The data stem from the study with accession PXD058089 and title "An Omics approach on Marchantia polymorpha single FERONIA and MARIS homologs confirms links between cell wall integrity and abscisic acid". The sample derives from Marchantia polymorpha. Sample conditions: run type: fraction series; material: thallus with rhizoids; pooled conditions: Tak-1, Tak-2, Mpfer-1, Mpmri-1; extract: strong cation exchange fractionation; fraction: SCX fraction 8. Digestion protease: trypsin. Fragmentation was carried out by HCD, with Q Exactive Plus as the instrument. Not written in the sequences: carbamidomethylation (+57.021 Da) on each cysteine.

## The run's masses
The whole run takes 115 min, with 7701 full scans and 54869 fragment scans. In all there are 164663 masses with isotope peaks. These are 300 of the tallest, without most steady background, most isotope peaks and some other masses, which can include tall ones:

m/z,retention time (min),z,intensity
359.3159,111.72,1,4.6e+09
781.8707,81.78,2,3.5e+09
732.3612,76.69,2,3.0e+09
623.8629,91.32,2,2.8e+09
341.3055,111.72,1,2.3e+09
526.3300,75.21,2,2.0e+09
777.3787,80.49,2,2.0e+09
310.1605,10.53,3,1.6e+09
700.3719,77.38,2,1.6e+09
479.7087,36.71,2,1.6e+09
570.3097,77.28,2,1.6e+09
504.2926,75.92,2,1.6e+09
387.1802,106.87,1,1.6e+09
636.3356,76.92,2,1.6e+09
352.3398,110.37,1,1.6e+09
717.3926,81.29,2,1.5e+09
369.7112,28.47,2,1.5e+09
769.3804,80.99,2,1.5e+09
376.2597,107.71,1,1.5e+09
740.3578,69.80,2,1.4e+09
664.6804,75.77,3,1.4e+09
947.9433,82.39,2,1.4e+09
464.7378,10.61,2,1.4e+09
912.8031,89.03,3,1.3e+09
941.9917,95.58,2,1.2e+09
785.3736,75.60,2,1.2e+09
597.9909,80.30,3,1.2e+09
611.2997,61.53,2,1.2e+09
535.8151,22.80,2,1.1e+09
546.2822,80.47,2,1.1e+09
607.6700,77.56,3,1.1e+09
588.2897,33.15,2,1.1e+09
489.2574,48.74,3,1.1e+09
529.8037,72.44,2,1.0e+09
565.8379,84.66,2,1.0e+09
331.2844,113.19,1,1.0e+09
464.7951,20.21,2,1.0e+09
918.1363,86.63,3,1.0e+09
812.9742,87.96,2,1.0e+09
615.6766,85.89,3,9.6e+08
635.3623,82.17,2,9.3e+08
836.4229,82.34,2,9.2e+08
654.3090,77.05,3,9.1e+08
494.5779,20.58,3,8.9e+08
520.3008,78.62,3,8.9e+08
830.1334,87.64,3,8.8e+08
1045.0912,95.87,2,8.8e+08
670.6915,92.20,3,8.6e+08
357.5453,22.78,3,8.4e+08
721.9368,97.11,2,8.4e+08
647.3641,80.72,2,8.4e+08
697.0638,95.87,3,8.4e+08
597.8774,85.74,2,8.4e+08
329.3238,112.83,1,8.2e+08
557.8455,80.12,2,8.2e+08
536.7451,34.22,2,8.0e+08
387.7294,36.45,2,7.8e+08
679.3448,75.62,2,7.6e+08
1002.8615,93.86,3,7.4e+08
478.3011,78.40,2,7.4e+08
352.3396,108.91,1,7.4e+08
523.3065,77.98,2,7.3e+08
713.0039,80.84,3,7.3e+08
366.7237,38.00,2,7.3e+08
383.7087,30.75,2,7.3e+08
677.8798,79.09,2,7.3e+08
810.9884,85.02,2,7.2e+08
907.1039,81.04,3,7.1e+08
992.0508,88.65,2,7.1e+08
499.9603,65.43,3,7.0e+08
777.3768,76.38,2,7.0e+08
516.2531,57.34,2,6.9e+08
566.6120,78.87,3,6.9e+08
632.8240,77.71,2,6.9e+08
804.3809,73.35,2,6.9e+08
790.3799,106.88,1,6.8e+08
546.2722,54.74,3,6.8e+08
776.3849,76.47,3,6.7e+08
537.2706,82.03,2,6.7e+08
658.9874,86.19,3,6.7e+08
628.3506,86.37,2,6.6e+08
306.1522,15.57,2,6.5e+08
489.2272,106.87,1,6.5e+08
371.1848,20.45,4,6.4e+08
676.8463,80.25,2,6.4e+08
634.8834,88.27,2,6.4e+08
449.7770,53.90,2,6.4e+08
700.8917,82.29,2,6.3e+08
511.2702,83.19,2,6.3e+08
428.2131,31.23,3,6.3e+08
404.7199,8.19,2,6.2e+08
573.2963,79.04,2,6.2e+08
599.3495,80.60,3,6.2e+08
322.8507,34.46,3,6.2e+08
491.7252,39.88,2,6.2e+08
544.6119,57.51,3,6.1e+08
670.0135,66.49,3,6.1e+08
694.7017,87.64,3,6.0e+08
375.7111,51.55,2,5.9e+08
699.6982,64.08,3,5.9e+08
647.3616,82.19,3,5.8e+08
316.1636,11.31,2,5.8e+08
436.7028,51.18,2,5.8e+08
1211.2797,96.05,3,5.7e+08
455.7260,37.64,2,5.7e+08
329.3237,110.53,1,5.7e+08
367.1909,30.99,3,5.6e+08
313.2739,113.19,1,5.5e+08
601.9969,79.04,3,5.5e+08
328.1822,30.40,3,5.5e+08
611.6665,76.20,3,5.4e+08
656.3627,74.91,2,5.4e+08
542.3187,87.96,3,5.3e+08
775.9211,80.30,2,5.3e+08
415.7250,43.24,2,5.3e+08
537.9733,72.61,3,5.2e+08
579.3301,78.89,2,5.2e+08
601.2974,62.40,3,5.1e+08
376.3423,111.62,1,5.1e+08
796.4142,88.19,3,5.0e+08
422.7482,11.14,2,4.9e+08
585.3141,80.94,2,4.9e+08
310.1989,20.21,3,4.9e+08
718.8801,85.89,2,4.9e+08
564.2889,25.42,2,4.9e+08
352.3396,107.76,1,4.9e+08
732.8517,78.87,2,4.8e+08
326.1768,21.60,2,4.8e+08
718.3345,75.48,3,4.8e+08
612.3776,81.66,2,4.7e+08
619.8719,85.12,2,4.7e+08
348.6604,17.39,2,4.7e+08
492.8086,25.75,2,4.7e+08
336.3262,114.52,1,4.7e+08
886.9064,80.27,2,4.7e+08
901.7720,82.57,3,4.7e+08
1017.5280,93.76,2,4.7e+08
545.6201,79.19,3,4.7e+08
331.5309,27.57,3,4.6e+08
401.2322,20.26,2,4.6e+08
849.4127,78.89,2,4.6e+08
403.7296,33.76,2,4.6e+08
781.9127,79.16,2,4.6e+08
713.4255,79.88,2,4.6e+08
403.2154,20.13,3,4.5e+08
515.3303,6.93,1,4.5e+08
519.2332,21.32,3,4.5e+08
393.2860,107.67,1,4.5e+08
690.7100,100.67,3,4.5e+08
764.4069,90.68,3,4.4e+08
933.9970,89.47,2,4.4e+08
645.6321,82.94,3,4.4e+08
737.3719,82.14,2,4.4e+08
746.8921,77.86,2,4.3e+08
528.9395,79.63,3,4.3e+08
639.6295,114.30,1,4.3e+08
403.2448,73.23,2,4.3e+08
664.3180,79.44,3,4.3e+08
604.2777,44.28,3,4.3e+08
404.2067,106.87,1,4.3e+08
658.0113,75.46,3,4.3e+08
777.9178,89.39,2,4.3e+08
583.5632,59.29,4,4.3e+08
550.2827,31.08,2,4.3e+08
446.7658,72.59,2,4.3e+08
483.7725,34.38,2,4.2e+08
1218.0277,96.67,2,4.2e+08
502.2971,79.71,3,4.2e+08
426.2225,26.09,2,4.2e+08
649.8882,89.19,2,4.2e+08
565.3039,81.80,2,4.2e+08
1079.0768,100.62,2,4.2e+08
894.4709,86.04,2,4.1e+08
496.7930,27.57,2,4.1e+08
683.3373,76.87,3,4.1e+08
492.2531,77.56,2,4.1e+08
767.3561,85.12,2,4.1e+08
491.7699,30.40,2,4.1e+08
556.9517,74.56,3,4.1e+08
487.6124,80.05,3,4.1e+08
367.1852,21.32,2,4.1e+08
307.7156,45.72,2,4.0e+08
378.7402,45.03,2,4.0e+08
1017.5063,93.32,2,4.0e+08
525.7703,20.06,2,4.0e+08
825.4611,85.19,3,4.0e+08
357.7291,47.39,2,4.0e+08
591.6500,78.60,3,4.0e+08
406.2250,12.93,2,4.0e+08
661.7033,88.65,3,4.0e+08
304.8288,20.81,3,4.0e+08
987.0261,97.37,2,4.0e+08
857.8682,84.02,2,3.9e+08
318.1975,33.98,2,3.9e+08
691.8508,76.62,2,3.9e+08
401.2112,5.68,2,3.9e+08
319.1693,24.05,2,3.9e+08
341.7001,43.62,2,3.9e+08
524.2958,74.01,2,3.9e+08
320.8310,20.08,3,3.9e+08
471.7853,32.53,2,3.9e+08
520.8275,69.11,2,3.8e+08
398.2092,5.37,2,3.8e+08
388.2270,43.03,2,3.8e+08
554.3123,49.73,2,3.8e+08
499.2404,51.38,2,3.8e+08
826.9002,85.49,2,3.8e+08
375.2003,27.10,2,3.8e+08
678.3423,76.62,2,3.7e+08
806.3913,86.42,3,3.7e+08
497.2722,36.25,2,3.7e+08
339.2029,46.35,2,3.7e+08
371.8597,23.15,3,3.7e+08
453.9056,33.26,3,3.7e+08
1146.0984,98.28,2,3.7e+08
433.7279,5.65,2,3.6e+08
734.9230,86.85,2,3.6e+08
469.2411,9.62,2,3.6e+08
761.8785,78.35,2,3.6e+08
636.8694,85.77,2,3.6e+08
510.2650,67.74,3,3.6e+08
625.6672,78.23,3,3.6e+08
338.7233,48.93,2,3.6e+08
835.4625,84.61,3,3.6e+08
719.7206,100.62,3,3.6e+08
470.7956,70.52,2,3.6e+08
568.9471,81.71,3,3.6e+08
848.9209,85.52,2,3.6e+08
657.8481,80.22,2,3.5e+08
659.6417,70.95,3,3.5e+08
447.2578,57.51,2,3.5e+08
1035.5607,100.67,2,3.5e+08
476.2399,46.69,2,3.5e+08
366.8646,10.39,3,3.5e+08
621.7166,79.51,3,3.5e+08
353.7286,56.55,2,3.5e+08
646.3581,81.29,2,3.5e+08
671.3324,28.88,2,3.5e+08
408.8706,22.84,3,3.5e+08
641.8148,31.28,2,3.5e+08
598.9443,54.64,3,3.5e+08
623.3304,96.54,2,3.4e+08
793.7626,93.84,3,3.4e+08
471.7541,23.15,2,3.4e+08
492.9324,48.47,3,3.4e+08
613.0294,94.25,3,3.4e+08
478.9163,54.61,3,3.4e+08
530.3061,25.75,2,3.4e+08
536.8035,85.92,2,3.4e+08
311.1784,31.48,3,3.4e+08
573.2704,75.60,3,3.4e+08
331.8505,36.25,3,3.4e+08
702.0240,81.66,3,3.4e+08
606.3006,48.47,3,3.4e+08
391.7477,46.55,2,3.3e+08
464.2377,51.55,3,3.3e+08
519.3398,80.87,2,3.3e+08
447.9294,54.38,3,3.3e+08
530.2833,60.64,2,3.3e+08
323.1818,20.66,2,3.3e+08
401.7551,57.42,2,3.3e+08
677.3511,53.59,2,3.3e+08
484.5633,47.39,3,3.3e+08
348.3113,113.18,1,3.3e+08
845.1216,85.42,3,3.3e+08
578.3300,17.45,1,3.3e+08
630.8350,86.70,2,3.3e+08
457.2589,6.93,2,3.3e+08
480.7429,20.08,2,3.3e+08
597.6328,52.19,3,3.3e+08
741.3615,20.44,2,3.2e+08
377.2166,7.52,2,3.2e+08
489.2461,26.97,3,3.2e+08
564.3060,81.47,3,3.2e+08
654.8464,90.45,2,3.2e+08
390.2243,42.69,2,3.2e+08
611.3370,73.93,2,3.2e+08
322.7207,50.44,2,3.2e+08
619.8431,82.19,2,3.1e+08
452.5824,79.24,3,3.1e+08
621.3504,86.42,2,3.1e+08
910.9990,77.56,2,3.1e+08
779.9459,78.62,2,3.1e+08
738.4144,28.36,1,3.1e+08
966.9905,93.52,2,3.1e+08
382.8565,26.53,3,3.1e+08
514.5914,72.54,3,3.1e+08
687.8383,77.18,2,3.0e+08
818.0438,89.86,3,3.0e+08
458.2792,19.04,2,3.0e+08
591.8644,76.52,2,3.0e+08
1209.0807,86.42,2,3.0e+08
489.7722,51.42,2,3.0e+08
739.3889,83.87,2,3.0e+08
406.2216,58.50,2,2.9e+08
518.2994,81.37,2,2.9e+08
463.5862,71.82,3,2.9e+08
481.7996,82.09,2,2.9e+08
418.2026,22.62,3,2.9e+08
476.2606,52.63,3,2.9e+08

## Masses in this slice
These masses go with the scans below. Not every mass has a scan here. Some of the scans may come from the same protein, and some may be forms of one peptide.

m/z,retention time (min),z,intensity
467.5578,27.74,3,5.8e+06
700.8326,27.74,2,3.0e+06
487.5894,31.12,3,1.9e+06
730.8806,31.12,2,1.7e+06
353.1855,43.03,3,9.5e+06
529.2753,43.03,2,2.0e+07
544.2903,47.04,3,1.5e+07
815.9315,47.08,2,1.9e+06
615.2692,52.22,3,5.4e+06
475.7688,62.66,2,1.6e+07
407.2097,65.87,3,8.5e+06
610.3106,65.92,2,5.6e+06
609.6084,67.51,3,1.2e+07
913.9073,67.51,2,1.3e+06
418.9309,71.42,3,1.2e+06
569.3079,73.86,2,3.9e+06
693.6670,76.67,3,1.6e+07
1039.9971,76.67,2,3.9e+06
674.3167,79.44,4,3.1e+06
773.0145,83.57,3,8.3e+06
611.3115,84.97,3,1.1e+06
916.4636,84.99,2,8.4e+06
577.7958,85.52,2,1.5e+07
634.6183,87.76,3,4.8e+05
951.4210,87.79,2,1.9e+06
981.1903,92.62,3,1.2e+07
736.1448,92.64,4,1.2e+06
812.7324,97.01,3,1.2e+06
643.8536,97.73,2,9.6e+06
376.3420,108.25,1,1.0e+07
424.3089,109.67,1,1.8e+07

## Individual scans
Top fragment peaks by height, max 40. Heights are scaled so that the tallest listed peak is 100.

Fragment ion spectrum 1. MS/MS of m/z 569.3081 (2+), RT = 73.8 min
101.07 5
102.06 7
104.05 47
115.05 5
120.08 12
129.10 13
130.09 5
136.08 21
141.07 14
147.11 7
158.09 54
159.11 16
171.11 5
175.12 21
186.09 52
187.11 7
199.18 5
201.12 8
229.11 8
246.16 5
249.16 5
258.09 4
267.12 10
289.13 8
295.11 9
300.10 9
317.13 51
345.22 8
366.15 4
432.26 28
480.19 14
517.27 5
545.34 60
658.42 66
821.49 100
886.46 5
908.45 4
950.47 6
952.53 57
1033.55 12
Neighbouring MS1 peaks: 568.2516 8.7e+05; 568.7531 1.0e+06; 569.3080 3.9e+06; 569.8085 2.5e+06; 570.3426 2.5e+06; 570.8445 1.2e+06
Identified fragments: y1+ = 175.12, y2+ = 246.16, y3+ = 345.22, y4+ = 432.26, y5+ = 545.34, y6+ = 658.42, y7+ = 821.49, y8+ = 952.53, b2+ = 186.09, b3+ = 317.13, b4+ = 480.19, b3-NH3+ = 300.10, a2+ = 158.09, a3+ = 289.13, internal SV-CO = 159.11, internal VA = 171.11, internal SV = 187.11, internal IS = 201.12, internal MY-CO = 267.12, internal MY = 295.11, internal AMY = 366.15, Imm-M = 104.05, Imm-Y = 136.08
Rank 1: NAMYIISVAR
Est. probability: 99%
Protein: Calponin-homology (CH) domain-containing protein (Mp_1g27470, A0AAF6AUV8)

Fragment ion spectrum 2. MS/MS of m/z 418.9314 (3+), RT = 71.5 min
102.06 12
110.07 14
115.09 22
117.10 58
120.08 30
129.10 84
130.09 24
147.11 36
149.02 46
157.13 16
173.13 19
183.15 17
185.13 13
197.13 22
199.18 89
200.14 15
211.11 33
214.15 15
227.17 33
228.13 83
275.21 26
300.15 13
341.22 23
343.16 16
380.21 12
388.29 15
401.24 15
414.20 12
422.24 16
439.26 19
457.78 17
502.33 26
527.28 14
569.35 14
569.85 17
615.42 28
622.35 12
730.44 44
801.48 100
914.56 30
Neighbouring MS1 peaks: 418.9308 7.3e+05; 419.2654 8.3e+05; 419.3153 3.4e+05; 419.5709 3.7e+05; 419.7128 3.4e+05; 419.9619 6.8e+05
Identified fragments: y1+ = 147.11, y2+ = 275.21, y3+ = 388.29, y4+ = 502.33, y5+ = 615.42, y6+ = 730.44, y7+ = 801.48, y7++ = 401.24, y8+ = 914.56, y8++ = 457.78, b2+ = 228.13, b3+ = 341.22, y1-H2O+ = 129.10, y1-NH3+ = 130.09, y10-H2O++ = 569.35, y10-NH3++ = 569.85, b2-NH3+ = 211.11, b6-H2O+ = 622.35, a2+ = 200.14, internal LA-CO = 157.13, internal LA = 185.13, internal LL-CO = 199.18, internal LL = 227.17, internal LAD = 300.15, internal DIN = 343.16, internal ADIN = 414.20
Rank 1: VQLLADINLKK
Est. probability: 99%
Protein: Calponin-homology (CH) domain-containing protein (Mp_1g27470, A0AAF6AUV8)

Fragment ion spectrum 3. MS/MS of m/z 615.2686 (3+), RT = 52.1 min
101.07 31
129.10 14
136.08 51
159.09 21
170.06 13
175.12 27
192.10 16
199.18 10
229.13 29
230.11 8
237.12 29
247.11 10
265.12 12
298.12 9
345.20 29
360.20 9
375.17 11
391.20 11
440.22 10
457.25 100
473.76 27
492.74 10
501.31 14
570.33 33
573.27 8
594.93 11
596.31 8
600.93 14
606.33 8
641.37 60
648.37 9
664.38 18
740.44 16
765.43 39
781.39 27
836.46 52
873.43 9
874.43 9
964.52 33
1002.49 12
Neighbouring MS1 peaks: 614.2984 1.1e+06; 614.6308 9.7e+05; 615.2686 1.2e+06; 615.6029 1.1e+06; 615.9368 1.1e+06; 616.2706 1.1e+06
Identified fragments: y1+ = 175.12, y7+ = 781.39, y7++ = 391.20, y2-NH3+ = 229.13, b2-NH3+ = 298.12, Imm-Q = 101.07, Imm-W = 159.09
Rank 1: WQLDQ[Deamidated]M[Oxidation]EDPTEAHAR
Est. probability: 35%
Protein: Phosphoribulokinase/uridine kinase domain-containing protein (Mp_1g09250, A0AAF6AN75), if the peptide is right

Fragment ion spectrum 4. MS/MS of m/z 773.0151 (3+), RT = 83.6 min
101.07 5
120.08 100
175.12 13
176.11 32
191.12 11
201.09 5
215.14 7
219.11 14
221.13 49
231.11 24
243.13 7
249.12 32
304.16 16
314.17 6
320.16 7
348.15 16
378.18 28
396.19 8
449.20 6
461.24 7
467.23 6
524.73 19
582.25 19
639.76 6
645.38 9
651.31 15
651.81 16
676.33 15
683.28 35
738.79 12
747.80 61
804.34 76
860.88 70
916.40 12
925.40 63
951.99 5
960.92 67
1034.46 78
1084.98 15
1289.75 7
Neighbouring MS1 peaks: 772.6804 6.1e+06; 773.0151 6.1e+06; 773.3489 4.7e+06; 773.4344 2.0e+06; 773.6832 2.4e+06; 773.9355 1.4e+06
Identified fragments: y1+ = 175.12, y2+ = 304.16, y5+ = 676.33, y8++ = 524.73, y9++ = 582.25, y10++ = 639.76, y11++ = 683.28, y12++ = 747.80, y13++ = 804.34, y14++ = 860.88, y15++ = 925.40, y16++ = 960.92, y17++ = 1034.46, y18++ = 1084.98, b2+ = 249.12, b3+ = 396.19, b4+ = 467.23, y12-H2O++ = 738.79, y15-H2O++ = 916.40, b2-H2O+ = 231.11, b3-H2O+ = 378.18, a2+ = 221.13, internal FA-CO = 191.12, internal AE = 201.09, internal EL-CO = 215.14, internal FA = 219.11, internal EL = 243.13, internal AEL = 314.17, internal TFA = 320.16, internal FAE = 348.15, internal TFAE = 449.20, internal FAEL = 461.24, Imm-Q = 101.07, Imm-F = 120.08
Rank 1: FTFAELIESDDEQDSREER isolated at M+1
Est. probability: 99%
Protein: Calponin-homology (CH) domain-containing protein (Mp_1g27470, A0AAF6AUV8)

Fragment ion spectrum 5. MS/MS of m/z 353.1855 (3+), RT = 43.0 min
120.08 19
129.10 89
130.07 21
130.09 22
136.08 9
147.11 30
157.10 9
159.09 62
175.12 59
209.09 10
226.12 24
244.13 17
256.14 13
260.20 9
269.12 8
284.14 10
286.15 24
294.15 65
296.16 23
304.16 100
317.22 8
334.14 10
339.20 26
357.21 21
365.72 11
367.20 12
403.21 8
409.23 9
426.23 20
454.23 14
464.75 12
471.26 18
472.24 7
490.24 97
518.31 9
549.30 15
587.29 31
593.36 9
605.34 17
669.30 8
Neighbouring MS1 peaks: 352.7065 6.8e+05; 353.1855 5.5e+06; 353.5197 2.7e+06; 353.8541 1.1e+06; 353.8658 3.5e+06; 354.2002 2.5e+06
Identified fragments: y1+ = 175.12, y2+ = 304.16, y3+ = 490.24, y4+ = 587.29, y4++ = 294.15, b2+ = 244.13, b3+ = 357.21, b4+ = 471.26, y2-H2O+ = 286.15, b2-H2O+ = 226.12, b3-H2O+ = 339.20, b4-NH3+ = 454.23, Imm-W = 159.09
Rank 1: DKLNPWER
Est. probability: 99%
Protein: Calponin-homology (CH) domain-containing protein (Mp_1g27470, A0AAF6AUV8)

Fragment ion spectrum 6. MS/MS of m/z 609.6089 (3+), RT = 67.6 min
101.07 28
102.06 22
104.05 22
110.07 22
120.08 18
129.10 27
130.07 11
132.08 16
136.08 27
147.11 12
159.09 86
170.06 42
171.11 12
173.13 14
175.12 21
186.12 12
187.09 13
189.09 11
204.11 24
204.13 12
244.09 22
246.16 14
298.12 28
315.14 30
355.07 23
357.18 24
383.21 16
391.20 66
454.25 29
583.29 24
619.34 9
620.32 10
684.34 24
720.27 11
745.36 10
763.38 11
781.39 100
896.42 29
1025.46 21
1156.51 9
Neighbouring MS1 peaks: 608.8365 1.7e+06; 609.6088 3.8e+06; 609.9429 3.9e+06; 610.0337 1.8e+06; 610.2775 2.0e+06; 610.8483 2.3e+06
Identified fragments: y1+ = 175.12, y2+ = 246.16, y3+ = 383.21, y4+ = 454.25, y5+ = 583.29, y6+ = 684.34, y7+ = 781.39, y7++ = 391.20, y8+ = 896.42, y9+ = 1025.46, y10+ = 1156.51, b2+ = 315.14, y7-H2O+ = 763.38, b2-NH3+ = 298.12, internal DQ = 244.09, internal QLD = 357.18, Imm-Q = 101.07, Imm-E = 102.06, Imm-M = 104.05, Imm-H = 110.07, Imm-W = 159.09
Rank 1: WQLDQMEDPTEAHAR
Est. probability: 99%
Protein: Phosphoribulokinase/uridine kinase domain-containing protein (Mp_1g09250, A0AAF6AN75)

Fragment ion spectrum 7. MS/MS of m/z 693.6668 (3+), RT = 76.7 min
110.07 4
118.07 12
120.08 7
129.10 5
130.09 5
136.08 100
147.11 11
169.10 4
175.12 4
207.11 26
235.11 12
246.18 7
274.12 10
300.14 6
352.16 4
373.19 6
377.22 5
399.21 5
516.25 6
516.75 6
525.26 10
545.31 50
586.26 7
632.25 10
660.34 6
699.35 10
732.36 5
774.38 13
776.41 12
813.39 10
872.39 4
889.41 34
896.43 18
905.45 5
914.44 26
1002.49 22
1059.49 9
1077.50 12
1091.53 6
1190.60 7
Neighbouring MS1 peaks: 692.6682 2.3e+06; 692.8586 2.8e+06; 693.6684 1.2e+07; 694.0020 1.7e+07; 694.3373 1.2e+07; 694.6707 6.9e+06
Identified fragments: y1+ = 147.11, y2+ = 246.18, y3+ = 377.22, y5+ = 545.31, y6+ = 660.34, y7+ = 774.38, y8+ = 889.41, y9+ = 1002.49, b2+ = 235.11, b5+ = 586.26, b6+ = 699.35, b7+ = 813.39, b8+ = 914.44, b9+ = 1077.50, y1-H2O+ = 129.10, y1-NH3+ = 130.09, y8-NH3+ = 872.39, b8-H2O+ = 896.43, b9-H2O+ = 1059.49, a2+ = 207.11, internal PA = 169.10, internal PAM = 300.14, internal VDH = 352.16, internal PAMV = 399.21, Imm-H = 110.07, Imm-Y = 136.08
Rank 1: AYVDHINTYLDNDPAMVK
Est. probability: 99%
Protein: Calponin-homology (CH) domain-containing protein (Mp_1g27470, A0AAF6AUV8)

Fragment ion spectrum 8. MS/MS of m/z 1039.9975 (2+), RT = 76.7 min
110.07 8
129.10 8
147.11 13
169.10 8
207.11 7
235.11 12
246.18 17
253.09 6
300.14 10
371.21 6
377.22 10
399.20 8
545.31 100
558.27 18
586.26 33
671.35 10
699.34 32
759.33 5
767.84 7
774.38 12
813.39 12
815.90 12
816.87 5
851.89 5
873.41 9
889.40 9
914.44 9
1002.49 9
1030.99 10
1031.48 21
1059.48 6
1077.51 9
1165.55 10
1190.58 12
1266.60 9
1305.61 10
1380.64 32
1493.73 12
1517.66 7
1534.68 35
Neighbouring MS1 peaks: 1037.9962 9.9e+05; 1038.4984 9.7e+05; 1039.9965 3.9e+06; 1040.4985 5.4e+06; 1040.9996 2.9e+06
The same neutral mass as scan 7, in a different charge state and at about the same time. Recurring here: scan 7's b9+, y1+, y2+, y3+, y5+, y7+, y8+ and y9+.
Identified fragments: y1+ = 147.11, y2+ = 246.18, y3+ = 377.22, y5+ = 545.31, y7+ = 774.38, y8+ = 889.40, y9+ = 1002.49, y10+ = 1165.55, y11+ = 1266.60, y12+ = 1380.64, y13+ = 1493.73, y14++ = 815.90, y15++ = 873.41, b2+ = 235.11, b5+ = 586.26, b6+ = 699.34, b7+ = 813.39, b8+ = 914.44, b9+ = 1077.51, b10+ = 1190.58, b11+ = 1305.61, b13+ = 1534.68, b13++ = 767.84, b15++ = 851.89, y1-H2O+ = 129.10, b9-H2O+ = 1059.48, b13-NH3+ = 1517.66, b13-NH3++ = 759.33, a2+ = 207.11, a5+ = 558.27, a6+ = 671.35, precursor-H2O++ = 1030.99, precursor-NH3++ = 1031.48, internal PA = 169.10, internal DH = 253.09, internal PAM = 300.14, internal PAMV = 399.20, Imm-H = 110.07
Rank 1: AYVDHINTYLDNDPAMVK
Est. probability: 99%
Protein: Calponin-homology (CH) domain-containing protein (Mp_1g27470, A0AAF6AUV8)

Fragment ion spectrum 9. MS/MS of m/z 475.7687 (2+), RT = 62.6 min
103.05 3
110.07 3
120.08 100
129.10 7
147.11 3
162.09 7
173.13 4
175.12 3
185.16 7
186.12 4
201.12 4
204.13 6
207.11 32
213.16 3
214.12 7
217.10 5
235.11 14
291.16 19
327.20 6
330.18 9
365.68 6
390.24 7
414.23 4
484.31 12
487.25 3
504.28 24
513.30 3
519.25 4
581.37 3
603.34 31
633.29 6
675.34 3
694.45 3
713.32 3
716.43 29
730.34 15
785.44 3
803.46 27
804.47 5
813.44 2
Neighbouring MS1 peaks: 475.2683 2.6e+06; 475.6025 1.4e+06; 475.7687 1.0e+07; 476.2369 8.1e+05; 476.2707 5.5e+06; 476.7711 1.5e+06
Identified fragments: y1+ = 147.11, y2+ = 204.13, y3+ = 291.16, y5+ = 504.28, y6+ = 603.34, y7+ = 716.43, y8+ = 803.46, b2+ = 235.11, y1-H2O+ = 129.10, y2-H2O+ = 186.12, y5-NH3+ = 487.25, y8-H2O+ = 785.44, b2-H2O+ = 217.10, b3-H2O+ = 330.18, a2+ = 207.11, internal SL-CO = 173.13, internal LV-CO = 185.16, internal SL = 201.12, internal LV = 213.16, internal VN = 214.12, internal LVN = 327.20, internal SLVN = 414.23, Imm-F = 120.08
Rank 1: FSLVNVSGK
Est. probability: 99%
Protein: Calponin-homology (CH) domain-containing protein (Mp_1g27470, A0AAF6AUV8)
Likely also present: KIEIPLPNEQSR (3+), giving y1+ = 175.12, b4+ = 484.31, y4+ = 519.25, b5+ = 581.37, y5+ = 633.29, b6+ = 694.45, y6+ = 730.34

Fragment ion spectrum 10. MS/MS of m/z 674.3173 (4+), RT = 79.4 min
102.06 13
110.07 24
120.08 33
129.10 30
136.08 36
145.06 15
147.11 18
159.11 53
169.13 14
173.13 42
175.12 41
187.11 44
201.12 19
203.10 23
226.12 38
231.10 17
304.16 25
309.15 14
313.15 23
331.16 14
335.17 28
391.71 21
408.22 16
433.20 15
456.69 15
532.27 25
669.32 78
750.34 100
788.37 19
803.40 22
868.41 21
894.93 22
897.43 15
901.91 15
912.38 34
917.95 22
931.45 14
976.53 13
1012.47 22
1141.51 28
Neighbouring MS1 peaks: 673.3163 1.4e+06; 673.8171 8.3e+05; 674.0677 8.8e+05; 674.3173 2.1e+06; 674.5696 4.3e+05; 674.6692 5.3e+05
Identified fragments: y1+ = 175.12, y2+ = 304.16, y3+ = 433.20, y4+ = 532.27, y5++ = 335.17, y6++ = 391.71, y7+ = 897.43, y8+ = 1012.47, y9+ = 1141.51, y16++ = 901.91, y20+++ = 750.34, b2+ = 145.06, b4+ = 331.16, b3-H2O+ = 226.12, b4-H2O+ = 313.15, internal SV-CO = 159.11, internal SL-CO = 173.13, internal SV = 187.11, internal SL = 201.12, Imm-E = 102.06, Imm-H = 110.07, Imm-F = 120.08
Rank 1: GSVSLPSFDHGVGDPVEDDIHVEER isolated at M+2
Est. probability: 99%
Protein: Phosphoribulokinase/uridine kinase domain-containing protein (Mp_1g09250, A0AAF6AN75)

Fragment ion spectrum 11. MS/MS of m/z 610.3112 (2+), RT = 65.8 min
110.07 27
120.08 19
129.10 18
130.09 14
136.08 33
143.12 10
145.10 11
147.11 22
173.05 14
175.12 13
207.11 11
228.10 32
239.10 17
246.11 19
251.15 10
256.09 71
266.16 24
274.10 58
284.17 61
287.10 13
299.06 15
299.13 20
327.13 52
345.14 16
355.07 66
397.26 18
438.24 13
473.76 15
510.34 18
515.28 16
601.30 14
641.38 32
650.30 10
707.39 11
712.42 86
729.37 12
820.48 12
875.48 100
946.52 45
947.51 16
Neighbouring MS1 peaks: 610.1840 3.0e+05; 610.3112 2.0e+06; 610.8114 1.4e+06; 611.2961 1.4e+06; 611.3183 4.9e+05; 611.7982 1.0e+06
Identified fragments: y1+ = 147.11, y2+ = 284.17, y3+ = 397.26, y4+ = 510.34, y5+ = 641.38, y6+ = 712.42, y7+ = 875.48, y7++ = 438.24, y8+ = 946.52, y8++ = 473.76, b2+ = 173.05, b3+ = 274.10, b4+ = 345.14, y1-H2O+ = 129.10, y1-NH3+ = 130.09, y2-H2O+ = 266.16, y9-H2O++ = 515.28, b3-H2O+ = 256.09, b4-H2O+ = 327.13, a3+ = 246.11, precursor-H2O++ = 601.30, internal LH = 251.15, Imm-H = 110.07, Imm-Y = 136.08
Rank 1: DGTAYAMLLHK
Est. probability: 99%
Protein: Calponin-homology (CH) domain-containing protein (Mp_1g27470, A0AAF6AUV8)

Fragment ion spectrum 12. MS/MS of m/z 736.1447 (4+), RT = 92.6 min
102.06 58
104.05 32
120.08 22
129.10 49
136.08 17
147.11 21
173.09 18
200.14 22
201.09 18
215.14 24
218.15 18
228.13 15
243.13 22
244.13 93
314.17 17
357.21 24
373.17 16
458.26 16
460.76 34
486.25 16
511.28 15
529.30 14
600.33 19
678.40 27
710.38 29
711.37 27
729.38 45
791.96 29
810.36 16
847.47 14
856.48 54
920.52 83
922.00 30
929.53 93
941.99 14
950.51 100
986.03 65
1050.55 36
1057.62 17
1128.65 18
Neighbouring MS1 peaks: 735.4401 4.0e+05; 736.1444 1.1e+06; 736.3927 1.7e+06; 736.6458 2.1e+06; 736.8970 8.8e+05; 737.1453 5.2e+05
Identified fragments: y1+ = 147.11, y2+ = 218.15, y9+ = 929.53, y10+ = 1057.62, y11+ = 1128.65, y13++ = 678.40, y15++ = 791.96, y16++ = 856.48, y17++ = 922.00, y18++ = 950.51, y19++ = 986.03, y20++ = 1050.55, b3+ = 244.13, b4+ = 357.21, b5+ = 458.26, b6+ = 529.30, b7+ = 600.33, b8+ = 729.38, y1-H2O+ = 129.10, y2-H2O+ = 200.14, y16-H2O++ = 847.47, y18-NH3++ = 941.99, b6-H2O+ = 511.28, b8-H2O+ = 711.37, internal TA = 173.09, internal AE = 201.09, internal IT = 215.14, internal NL = 228.13, internal EL = 243.13, internal AEL = 314.17, internal TAAE = 373.17, Imm-E = 102.06, Imm-M = 104.05
Rank 1: SGVITAAELEAGMENLNLAKPLTTAEVAK
Est. probability: 99%
Protein: Calponin-homology (CH) domain-containing protein (Mp_1g27470, A0AAF6AUV8)

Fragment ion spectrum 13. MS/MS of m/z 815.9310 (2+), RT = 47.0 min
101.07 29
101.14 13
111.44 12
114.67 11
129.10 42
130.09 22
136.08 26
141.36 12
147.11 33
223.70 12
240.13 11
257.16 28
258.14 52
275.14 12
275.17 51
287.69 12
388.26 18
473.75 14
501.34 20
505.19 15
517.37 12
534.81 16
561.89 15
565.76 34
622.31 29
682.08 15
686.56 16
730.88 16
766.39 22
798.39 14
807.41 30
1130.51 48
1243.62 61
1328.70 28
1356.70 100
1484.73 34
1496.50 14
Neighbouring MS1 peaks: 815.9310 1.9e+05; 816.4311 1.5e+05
Identified fragments: y1+ = 147.11, y2+ = 275.17, y3+ = 388.26, y4+ = 501.34, y9++ = 534.81, y12++ = 730.88, y13++ = 766.39, b10+ = 1130.51, b10++ = 565.76, b11+ = 1243.62, b11++ = 622.31, b12+ = 1356.70, b13+ = 1484.73, y1-H2O+ = 129.10, y1-NH3+ = 130.09, y2-H2O+ = 257.16, y2-NH3+ = 258.14, b7-H2O+ = 798.39, a12+ = 1328.70, precursor-NH3++ = 807.41, Imm-Q = 101.07, Imm-Y = 136.08
Rank 1: VAYNDRPNAELIQK
Est. probability: 99%
Protein: Phosphoribulokinase/uridine kinase domain-containing protein (Mp_1g09250, A0AAF6AN75)

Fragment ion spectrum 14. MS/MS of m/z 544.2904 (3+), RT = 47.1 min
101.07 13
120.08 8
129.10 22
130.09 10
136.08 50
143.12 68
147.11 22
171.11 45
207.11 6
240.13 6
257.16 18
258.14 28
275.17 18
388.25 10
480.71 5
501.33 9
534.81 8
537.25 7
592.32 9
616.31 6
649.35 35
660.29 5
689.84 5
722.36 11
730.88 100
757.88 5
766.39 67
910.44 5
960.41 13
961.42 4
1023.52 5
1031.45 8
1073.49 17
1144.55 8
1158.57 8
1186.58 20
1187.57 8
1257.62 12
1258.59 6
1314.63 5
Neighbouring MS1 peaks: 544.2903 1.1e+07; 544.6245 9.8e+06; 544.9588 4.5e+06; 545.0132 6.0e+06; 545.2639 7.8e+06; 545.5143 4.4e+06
The same neutral mass as scan 13, in a different charge state and at about the same time. Recurring here: scan 13's y1+, y2+, y3+, y4+, y9++, y12++ and y13++.
Identified fragments: y1+ = 147.11, y2+ = 275.17, y3+ = 388.25, y4+ = 501.33, y9++ = 534.81, y10++ = 592.32, y11++ = 649.35, y12++ = 730.88, y13++ = 766.39, b2+ = 171.11, y1-H2O+ = 129.10, y1-NH3+ = 130.09, y2-H2O+ = 257.16, y2-NH3+ = 258.14, y12-NH3++ = 722.36, y13-NH3++ = 757.88, a2+ = 143.12, Imm-Q = 101.07, Imm-Y = 136.08
Rank 1: VAYNDRPNAELIQK
Est. probability: 99%
Protein: Phosphoribulokinase/uridine kinase domain-containing protein (Mp_1g09250, A0AAF6AN75)

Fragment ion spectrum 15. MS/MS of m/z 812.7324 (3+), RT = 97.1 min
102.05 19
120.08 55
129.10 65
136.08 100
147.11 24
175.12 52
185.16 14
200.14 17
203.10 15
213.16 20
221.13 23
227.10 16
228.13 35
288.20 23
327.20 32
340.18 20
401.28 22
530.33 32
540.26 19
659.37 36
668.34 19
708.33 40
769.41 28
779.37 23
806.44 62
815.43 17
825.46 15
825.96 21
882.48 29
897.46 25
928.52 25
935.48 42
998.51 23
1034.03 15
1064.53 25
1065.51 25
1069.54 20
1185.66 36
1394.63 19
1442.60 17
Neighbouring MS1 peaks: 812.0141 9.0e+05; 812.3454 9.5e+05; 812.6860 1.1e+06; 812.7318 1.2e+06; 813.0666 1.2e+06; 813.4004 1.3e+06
Identified fragments: y1+ = 175.12, y2+ = 288.20, y3+ = 401.28, y4+ = 530.33, y5+ = 659.37, y6+ = 806.44, y7+ = 935.48, y8+ = 1064.53, b3+ = 327.20, b7+ = 769.41, b8+ = 882.48, internal PEL = 340.18, Imm-E = 102.05, Imm-F = 120.08
Rank 1: KTPELAELLDDM[Oxidation]EEFEELLR
Est. probability: 99%
Protein: Calponin-homology (CH) domain-containing protein (Mp_1g27470, A0AAF6AUV8)

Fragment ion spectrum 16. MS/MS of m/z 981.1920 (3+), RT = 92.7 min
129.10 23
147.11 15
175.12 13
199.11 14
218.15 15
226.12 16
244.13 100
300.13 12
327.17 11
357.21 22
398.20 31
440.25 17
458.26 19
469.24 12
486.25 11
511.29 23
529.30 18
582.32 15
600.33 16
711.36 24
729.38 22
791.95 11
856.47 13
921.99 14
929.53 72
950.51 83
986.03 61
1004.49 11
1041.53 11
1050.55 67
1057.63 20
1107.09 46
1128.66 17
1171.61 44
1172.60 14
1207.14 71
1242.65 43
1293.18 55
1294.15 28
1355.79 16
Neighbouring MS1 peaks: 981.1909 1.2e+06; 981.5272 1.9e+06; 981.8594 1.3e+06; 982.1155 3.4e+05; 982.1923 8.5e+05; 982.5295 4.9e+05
The same neutral mass as scan 12, in a different charge state and at about the same time. The peaks in common include that scan's y10+, y11+, y15++, y16++, y17++, y18++, y19++ and y20++.
Identified fragments: y1+ = 147.11, y2+ = 218.15, y9+ = 929.53, y10+ = 1057.63, y11+ = 1128.66, y13+ = 1355.79, y15++ = 791.95, y16++ = 856.47, y17++ = 921.99, y18++ = 950.51, y19++ = 986.03, y20++ = 1050.55, y21++ = 1107.09, y22++ = 1171.61, y23++ = 1207.14, y24++ = 1242.65, y25++ = 1293.18, b3+ = 244.13, b4+ = 357.21, b5+ = 458.26, b6+ = 529.30, b7+ = 600.33, b8+ = 729.38, y1-H2O+ = 129.10, b3-H2O+ = 226.12, b5-H2O+ = 440.25, b6-H2O+ = 511.29, b7-H2O+ = 582.32, b8-H2O+ = 711.36
Rank 1: SGVITAAELEAGMENLNLAKPLTTAEVAK
Est. probability: 99%
Protein: Calponin-homology (CH) domain-containing protein (Mp_1g27470, A0AAF6AUV8)

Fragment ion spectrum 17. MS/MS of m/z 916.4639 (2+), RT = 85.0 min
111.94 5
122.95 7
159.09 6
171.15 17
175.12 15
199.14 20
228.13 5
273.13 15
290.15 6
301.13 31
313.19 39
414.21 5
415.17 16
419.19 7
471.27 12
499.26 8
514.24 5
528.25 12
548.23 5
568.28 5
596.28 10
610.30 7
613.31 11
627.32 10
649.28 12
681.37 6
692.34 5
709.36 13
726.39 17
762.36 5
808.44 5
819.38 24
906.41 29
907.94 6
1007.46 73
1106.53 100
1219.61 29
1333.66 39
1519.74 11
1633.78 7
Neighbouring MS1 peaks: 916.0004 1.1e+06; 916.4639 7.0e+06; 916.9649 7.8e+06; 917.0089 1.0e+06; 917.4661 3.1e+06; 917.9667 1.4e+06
Identified fragments: y1+ = 175.12, y2+ = 290.15, y3+ = 419.19, y4+ = 548.23, y5+ = 649.28, y6+ = 762.36, y7+ = 819.38, y8+ = 906.41, y9+ = 1007.46, y10+ = 1106.53, y11+ = 1219.61, y12+ = 1333.66, y13+ = 1519.74, y14+ = 1633.78, b2+ = 199.14, b3+ = 313.19, b4+ = 499.26, b5+ = 613.31, b6+ = 726.39, b5-NH3+ = 596.28, b6-NH3+ = 709.36, b7-NH3+ = 808.44, a2+ = 171.15, a4+ = 471.27, precursor-NH3++ = 907.94, internal NI = 228.13, internal NW-CO = 273.13, internal NW = 301.13, internal WNI = 414.21, internal NWN = 415.17, internal VNWN = 514.24, internal NWNI = 528.25, Imm-W = 159.09
Rank 1: VVNWNIVTSGLTEEDR
Est. probability: 99%
Protein: Calponin-homology (CH) domain-containing protein (Mp_1g27470, A0AAF6AUV8)

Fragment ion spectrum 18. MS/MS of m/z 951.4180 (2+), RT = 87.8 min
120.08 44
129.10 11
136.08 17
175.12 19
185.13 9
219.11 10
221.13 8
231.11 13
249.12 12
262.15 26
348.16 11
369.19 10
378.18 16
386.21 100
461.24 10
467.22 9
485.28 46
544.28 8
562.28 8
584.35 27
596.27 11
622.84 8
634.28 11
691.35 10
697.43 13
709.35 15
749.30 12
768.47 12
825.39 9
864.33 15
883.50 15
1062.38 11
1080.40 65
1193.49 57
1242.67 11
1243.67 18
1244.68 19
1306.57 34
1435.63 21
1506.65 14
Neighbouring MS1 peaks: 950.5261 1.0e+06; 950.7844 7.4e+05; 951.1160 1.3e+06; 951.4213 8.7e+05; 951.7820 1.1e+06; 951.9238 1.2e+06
Identified fragments: y1+ = 175.12, y2+ = 262.15, y5+ = 634.28, y6+ = 749.30, y7+ = 864.33, y9+ = 1080.40, y10+ = 1193.49, y11+ = 1306.57, y13+ = 1506.65, b2+ = 249.12, b4+ = 467.22, b5+ = 596.27, b6+ = 709.35, b2-H2O+ = 231.11, b3-H2O+ = 378.18, b6-H2O+ = 691.35, a2+ = 221.13, internal FA = 219.11, internal FAE = 348.16, internal FAEL = 461.24, Imm-F = 120.08
Rank 1: FTFAELIESDDEQDSR
Est. probability: 90%
Protein: Calponin-homology (CH) domain-containing protein (Mp_1g27470, A0AAF6AUV8)

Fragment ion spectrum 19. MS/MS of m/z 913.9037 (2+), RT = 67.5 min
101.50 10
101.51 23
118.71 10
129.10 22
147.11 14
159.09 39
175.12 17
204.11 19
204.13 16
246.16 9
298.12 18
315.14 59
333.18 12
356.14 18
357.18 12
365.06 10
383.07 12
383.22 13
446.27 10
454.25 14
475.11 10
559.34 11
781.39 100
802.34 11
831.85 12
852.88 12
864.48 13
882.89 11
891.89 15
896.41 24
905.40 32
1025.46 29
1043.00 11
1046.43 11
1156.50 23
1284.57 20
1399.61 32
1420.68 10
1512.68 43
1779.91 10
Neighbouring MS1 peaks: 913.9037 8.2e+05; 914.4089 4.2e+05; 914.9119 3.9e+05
The same neutral mass as scan 6, at another charge and at about the same time. Shared peaks include that scan's y1+, y2+, y3+, y4+, y7+, y8+, y9+ and y10+.
Identified fragments: y1+ = 175.12, y2+ = 246.16, y3+ = 383.22, y4+ = 454.25, y7+ = 781.39, y8+ = 896.41, y9+ = 1025.46, y10+ = 1156.50, y11+ = 1284.57, y12+ = 1399.61, y13+ = 1512.68, b2+ = 315.14, b6+ = 802.34, b8+ = 1046.43, b2-NH3+ = 298.12, precursor-NH3++ = 905.40, internal QLD = 357.18, Imm-W = 159.09
Rank 1: WQLDQMEDPTEAHAR
Est. probability: 90%
Protein: Phosphoribulokinase/uridine kinase domain-containing protein (Mp_1g09250, A0AAF6AN75)

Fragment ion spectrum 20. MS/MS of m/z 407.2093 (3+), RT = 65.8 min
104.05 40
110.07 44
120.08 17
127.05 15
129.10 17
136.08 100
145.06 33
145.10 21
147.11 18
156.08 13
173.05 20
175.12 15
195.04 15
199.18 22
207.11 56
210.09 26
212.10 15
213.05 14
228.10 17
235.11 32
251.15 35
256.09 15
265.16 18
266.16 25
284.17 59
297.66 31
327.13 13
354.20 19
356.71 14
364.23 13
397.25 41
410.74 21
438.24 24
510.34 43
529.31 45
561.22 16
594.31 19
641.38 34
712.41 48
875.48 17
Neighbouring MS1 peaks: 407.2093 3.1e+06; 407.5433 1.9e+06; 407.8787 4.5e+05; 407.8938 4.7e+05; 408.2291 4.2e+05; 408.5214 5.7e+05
The same neutral mass as scan 11, at another charge and at about the same time. Recurring here: scan 11's y1+, y2+, y3+, y4+, y5+, y6+, y7+ and y7++.
Identified fragments: y1+ = 147.11, y2+ = 284.17, y3+ = 397.25, y4+ = 510.34, y5+ = 641.38, y6+ = 712.41, y6++ = 356.71, y7+ = 875.48, y7++ = 438.24, b2+ = 173.05, y1-H2O+ = 129.10, y2-H2O+ = 266.16, b3-H2O+ = 256.09, b4-H2O+ = 327.13, b6-H2O+ = 561.22, a2+ = 145.06, internal AY-CO = 207.11, internal AY = 235.11, internal LH = 251.15, internal LLH = 364.23, Imm-M = 104.05, Imm-H = 110.07, Imm-Y = 136.08
Rank 1: DGTAYAMLLHK
Est. probability: 99%
Protein: Calponin-homology (CH) domain-containing protein (Mp_1g27470, A0AAF6AUV8)

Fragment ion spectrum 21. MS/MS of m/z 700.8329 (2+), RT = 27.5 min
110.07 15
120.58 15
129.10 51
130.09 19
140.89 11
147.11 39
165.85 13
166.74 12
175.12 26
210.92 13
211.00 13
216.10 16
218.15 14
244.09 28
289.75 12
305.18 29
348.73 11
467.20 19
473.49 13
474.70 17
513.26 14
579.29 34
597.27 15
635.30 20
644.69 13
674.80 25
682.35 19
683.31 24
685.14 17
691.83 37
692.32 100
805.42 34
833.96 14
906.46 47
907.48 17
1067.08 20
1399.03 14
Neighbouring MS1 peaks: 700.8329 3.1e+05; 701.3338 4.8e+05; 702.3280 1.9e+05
Identified fragments: y1+ = 147.11, y2+ = 218.15, y3+ = 305.18, y7+ = 805.42, y8+ = 906.46, y10++ = 579.29, b2+ = 244.09, y1-H2O+ = 129.10, y1-NH3+ = 130.09, y9-H2O++ = 513.26, y11-NH3++ = 635.30, a2+ = 216.10, precursor-H2O++ = 691.83, precursor-NH3++ = 692.32, Imm-H = 110.07
Rank 1: NENHTLCLNSAK
Est. probability: 99%
Protein: Calponin-homology (CH) domain-containing protein (Mp_1g27470, A0AAF6AUV8)

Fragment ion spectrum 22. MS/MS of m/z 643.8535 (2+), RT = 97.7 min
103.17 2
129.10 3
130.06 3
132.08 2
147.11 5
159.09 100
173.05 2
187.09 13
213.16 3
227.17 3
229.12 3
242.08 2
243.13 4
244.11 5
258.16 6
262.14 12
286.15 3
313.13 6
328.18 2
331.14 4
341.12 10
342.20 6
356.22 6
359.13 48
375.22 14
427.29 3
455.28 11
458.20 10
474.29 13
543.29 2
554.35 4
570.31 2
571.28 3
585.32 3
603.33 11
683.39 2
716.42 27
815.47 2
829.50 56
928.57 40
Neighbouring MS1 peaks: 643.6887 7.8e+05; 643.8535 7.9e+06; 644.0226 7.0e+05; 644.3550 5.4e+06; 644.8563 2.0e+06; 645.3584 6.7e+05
Identified fragments: y1+ = 147.11, y2+ = 262.14, y3+ = 375.22, y4+ = 474.29, y5+ = 603.33, y6+ = 716.42, y7+ = 829.50, y8+ = 928.57, b2+ = 173.05, b3+ = 359.13, b4+ = 458.20, b5+ = 571.28, y1-H2O+ = 129.10, y5-H2O+ = 585.32, b3-H2O+ = 341.12, a3+ = 331.14, a5+ = 543.29, internal VL = 213.16, internal LL = 227.17, internal EV = 229.12, internal LE = 243.13, internal GW = 244.11, internal WV-CO = 258.16, internal WV = 286.15, internal VLD = 328.18, internal LEV = 342.20, internal LLE = 356.22, internal VLLE = 455.28, Imm-W = 159.09
Rank 1: DGWVLLEVLDK
Est. probability: 99%
Protein: Calponin-homology (CH) domain-containing protein (Mp_1g27470, A0AAF6AUV8)

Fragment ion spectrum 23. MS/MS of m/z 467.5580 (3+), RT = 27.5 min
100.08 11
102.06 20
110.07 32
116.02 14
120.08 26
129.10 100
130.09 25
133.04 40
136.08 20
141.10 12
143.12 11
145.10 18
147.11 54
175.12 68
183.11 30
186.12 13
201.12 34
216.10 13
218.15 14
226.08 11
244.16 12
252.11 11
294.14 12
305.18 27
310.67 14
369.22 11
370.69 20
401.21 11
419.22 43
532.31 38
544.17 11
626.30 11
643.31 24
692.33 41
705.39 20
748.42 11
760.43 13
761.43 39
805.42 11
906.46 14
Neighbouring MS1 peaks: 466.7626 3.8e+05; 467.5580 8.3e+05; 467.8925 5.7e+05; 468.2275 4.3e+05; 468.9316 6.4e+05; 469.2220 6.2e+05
Same neutral mass as scan 21, at another charge and at about the same time. Shared peaks include that scan's y1+, y2+, y3+, y7+ and y8+.
Identified fragments: y1+ = 147.11, y2+ = 218.15, y3+ = 305.18, y4+ = 419.22, y5+ = 532.31, y6+ = 692.33, y7+ = 805.42, y8+ = 906.46, y1-H2O+ = 129.10, y1-NH3+ = 130.09, y2-NH3+ = 201.12, y4-H2O+ = 401.21, b2-H2O+ = 226.08, a2+ = 216.10, Imm-E = 102.06, Imm-H = 110.07, Imm-C(cam) = 133.04
Rank 1: NENHTLCLNSAK
Est. probability: 99%
Protein: Calponin-homology (CH) domain-containing protein (Mp_1g27470, A0AAF6AUV8)

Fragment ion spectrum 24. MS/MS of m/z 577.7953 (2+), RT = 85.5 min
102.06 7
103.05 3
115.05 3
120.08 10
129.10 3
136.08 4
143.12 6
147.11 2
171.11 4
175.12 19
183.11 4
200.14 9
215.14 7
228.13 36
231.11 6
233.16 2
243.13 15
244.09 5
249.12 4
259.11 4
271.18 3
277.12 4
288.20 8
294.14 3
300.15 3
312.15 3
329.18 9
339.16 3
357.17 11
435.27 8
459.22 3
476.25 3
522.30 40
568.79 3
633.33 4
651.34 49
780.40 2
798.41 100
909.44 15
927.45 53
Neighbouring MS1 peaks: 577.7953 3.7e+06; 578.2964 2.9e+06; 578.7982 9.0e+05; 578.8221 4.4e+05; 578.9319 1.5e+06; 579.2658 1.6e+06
Identified fragments: y1+ = 175.12, y2+ = 288.20, y3+ = 435.27, y4+ = 522.30, y5+ = 651.34, y6+ = 798.41, y7+ = 927.45, b2+ = 115.05, b3+ = 228.13, b4+ = 357.17, y2-NH3+ = 271.18, y5-H2O+ = 633.33, y6-H2O+ = 780.40, y7-H2O+ = 909.44, b4-H2O+ = 339.16, a3+ = 200.14, a4+ = 329.18, precursor-H2O++ = 568.79, internal GL-CO = 143.12, internal GL = 171.11, internal LE-CO = 215.14, internal LE = 243.13, internal EF-CO = 249.12, internal EF-H2O = 259.11, internal EF = 277.12, internal GLE = 300.15, Imm-E = 102.06, Imm-F = 120.08
Rank 1: GGLEFESFLR
Est. probability: 99%
Protein: Calponin-homology (CH) domain-containing protein (Mp_1g27470, A0AAF6AUV8)

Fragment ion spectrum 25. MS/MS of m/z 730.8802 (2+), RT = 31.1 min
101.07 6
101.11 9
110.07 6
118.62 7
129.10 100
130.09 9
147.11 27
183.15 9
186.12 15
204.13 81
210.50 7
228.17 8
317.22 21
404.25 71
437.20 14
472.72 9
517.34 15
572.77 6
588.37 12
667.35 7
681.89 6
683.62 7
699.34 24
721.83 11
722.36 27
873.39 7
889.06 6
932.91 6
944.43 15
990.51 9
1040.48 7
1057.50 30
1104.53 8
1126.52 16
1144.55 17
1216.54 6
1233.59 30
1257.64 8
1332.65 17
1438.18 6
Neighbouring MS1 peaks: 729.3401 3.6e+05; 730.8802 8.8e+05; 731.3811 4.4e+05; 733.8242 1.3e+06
Identified fragments: y1+ = 147.11, y2+ = 204.13, y3+ = 317.22, y4+ = 404.25, y5+ = 517.34, y6+ = 588.37, y9+ = 990.51, y10+ = 1104.53, y11+ = 1233.59, y12+ = 1332.65, b2+ = 228.17, b7+ = 873.39, b7++ = 437.20, b8+ = 944.43, b8++ = 472.72, b9+ = 1057.50, b10+ = 1144.55, b10++ = 572.77, b11+ = 1257.64, y1-H2O+ = 129.10, y1-NH3+ = 130.09, y2-H2O+ = 186.12, b9-NH3+ = 1040.48, b10-H2O+ = 1126.52, a1+ = 101.11, precursor-NH3++ = 722.36, Imm-Q = 101.07
Rank 1: KVENCNQAISIGK
Est. probability: 99%
Protein: Calponin-homology (CH) domain-containing protein (Mp_1g27470, A0AAF6AUV8)

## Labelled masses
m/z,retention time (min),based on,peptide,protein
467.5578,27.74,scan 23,NENHTLCLNSAK,Calponin-homology (CH) domain-containing protein (A0AAF6AUV8)
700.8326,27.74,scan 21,NENHTLCLNSAK,Calponin-homology (CH) domain-containing protein (A0AAF6AUV8)
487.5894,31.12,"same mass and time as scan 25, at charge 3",KVENCNQAISIGK,Calponin-homology (CH) domain-containing protein (A0AAF6AUV8)
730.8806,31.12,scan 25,KVENCNQAISIGK,Calponin-homology (CH) domain-containing protein (A0AAF6AUV8)
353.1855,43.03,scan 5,DKLNPWER,Calponin-homology (CH) domain-containing protein (A0AAF6AUV8)
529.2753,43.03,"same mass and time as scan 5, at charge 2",DKLNPWER,Calponin-homology (CH) domain-containing protein (A0AAF6AUV8)
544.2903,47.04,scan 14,VAYNDRPNAELIQK,Phosphoribulokinase/uridine kinase domain-containing protein (A0AAF6AN75)
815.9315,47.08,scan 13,VAYNDRPNAELIQK,Phosphoribulokinase/uridine kinase domain-containing protein (A0AAF6AN75)
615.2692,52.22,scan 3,WQLDQ[Deamidated]M[Oxidation]EDPTEAHAR (only a guess),"Phosphoribulokinase/uridine kinase domain-containing protein (A0AAF6AN75), if the peptide is right"
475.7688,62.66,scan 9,FSLVNVSGK,Calponin-homology (CH) domain-containing protein (A0AAF6AUV8)
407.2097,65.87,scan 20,DGTAYAMLLHK,Calponin-homology (CH) domain-containing protein (A0AAF6AUV8)
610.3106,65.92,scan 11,DGTAYAMLLHK,Calponin-homology (CH) domain-containing protein (A0AAF6AUV8)
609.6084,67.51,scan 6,WQLDQMEDPTEAHAR,Phosphoribulokinase/uridine kinase domain-containing protein (A0AAF6AN75)
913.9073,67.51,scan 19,WQLDQMEDPTEAHAR,Phosphoribulokinase/uridine kinase domain-containing protein (A0AAF6AN75)
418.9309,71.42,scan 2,VQLLADINLKK,Calponin-homology (CH) domain-containing protein (A0AAF6AUV8)
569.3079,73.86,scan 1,NAMYIISVAR,Calponin-homology (CH) domain-containing protein (A0AAF6AUV8)
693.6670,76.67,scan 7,AYVDHINTYLDNDPAMVK,Calponin-homology (CH) domain-containing protein (A0AAF6AUV8)
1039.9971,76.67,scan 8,AYVDHINTYLDNDPAMVK,Calponin-homology (CH) domain-containing protein (A0AAF6AUV8)
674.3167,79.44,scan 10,GSVSLPSFDHGVGDPVEDDIHVEER isolated at M+2,Phosphoribulokinase/uridine kinase domain-containing protein (A0AAF6AN75)
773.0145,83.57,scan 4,FTFAELIESDDEQDSREER isolated at M+1,Calponin-homology (CH) domain-containing protein (A0AAF6AUV8)
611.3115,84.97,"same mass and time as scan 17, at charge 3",VVNWNIVTSGLTEEDR,Calponin-homology (CH) domain-containing protein (A0AAF6AUV8)
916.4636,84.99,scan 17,VVNWNIVTSGLTEEDR,Calponin-homology (CH) domain-containing protein (A0AAF6AUV8)
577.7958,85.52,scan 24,GGLEFESFLR,Calponin-homology (CH) domain-containing protein (A0AAF6AUV8)
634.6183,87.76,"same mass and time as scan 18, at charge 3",FTFAELIESDDEQDSR,Calponin-homology (CH) domain-containing protein (A0AAF6AUV8)
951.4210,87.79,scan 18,FTFAELIESDDEQDSR,Calponin-homology (CH) domain-containing protein (A0AAF6AUV8)
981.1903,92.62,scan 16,SGVITAAELEAGMENLNLAKPLTTAEVAK,Calponin-homology (CH) domain-containing protein (A0AAF6AUV8)
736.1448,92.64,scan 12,SGVITAAELEAGMENLNLAKPLTTAEVAK,Calponin-homology (CH) domain-containing protein (A0AAF6AUV8)
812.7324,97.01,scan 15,KTPELAELLDDM[Oxidation]EEFEELLR,Calponin-homology (CH) domain-containing protein (A0AAF6AUV8)
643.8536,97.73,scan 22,DGWVLLEVLDK,Calponin-homology (CH) domain-containing protein (A0AAF6AUV8)
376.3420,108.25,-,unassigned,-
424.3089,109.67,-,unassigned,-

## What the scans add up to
- Scans 1, 2, 4, 5, 7, 8, 9, 11, 12, 15, 16, 17, 18, 20, 21, 22, 23, 24 and 25: 15 peptides of Calponin-homology (CH) domain-containing protein (Mp_1g27470, A0AAF6AUV8). These scans cover residues 38-66, 77-86, 126-143, 185-204, 236-265, 298-308, 378-396, 419-429, 451-463, 467-475, 558-573 and 576-585 of its 702 residues.
- Scans 6, 10, 13, 14 and 19: 3 peptides of Phosphoribulokinase/uridine kinase domain-containing protein (Mp_1g09250, A0AAF6AN75). These scans cover residues 180-194, 217-241 and 301-314 of its 335 residues. Scan 3 may belong here too.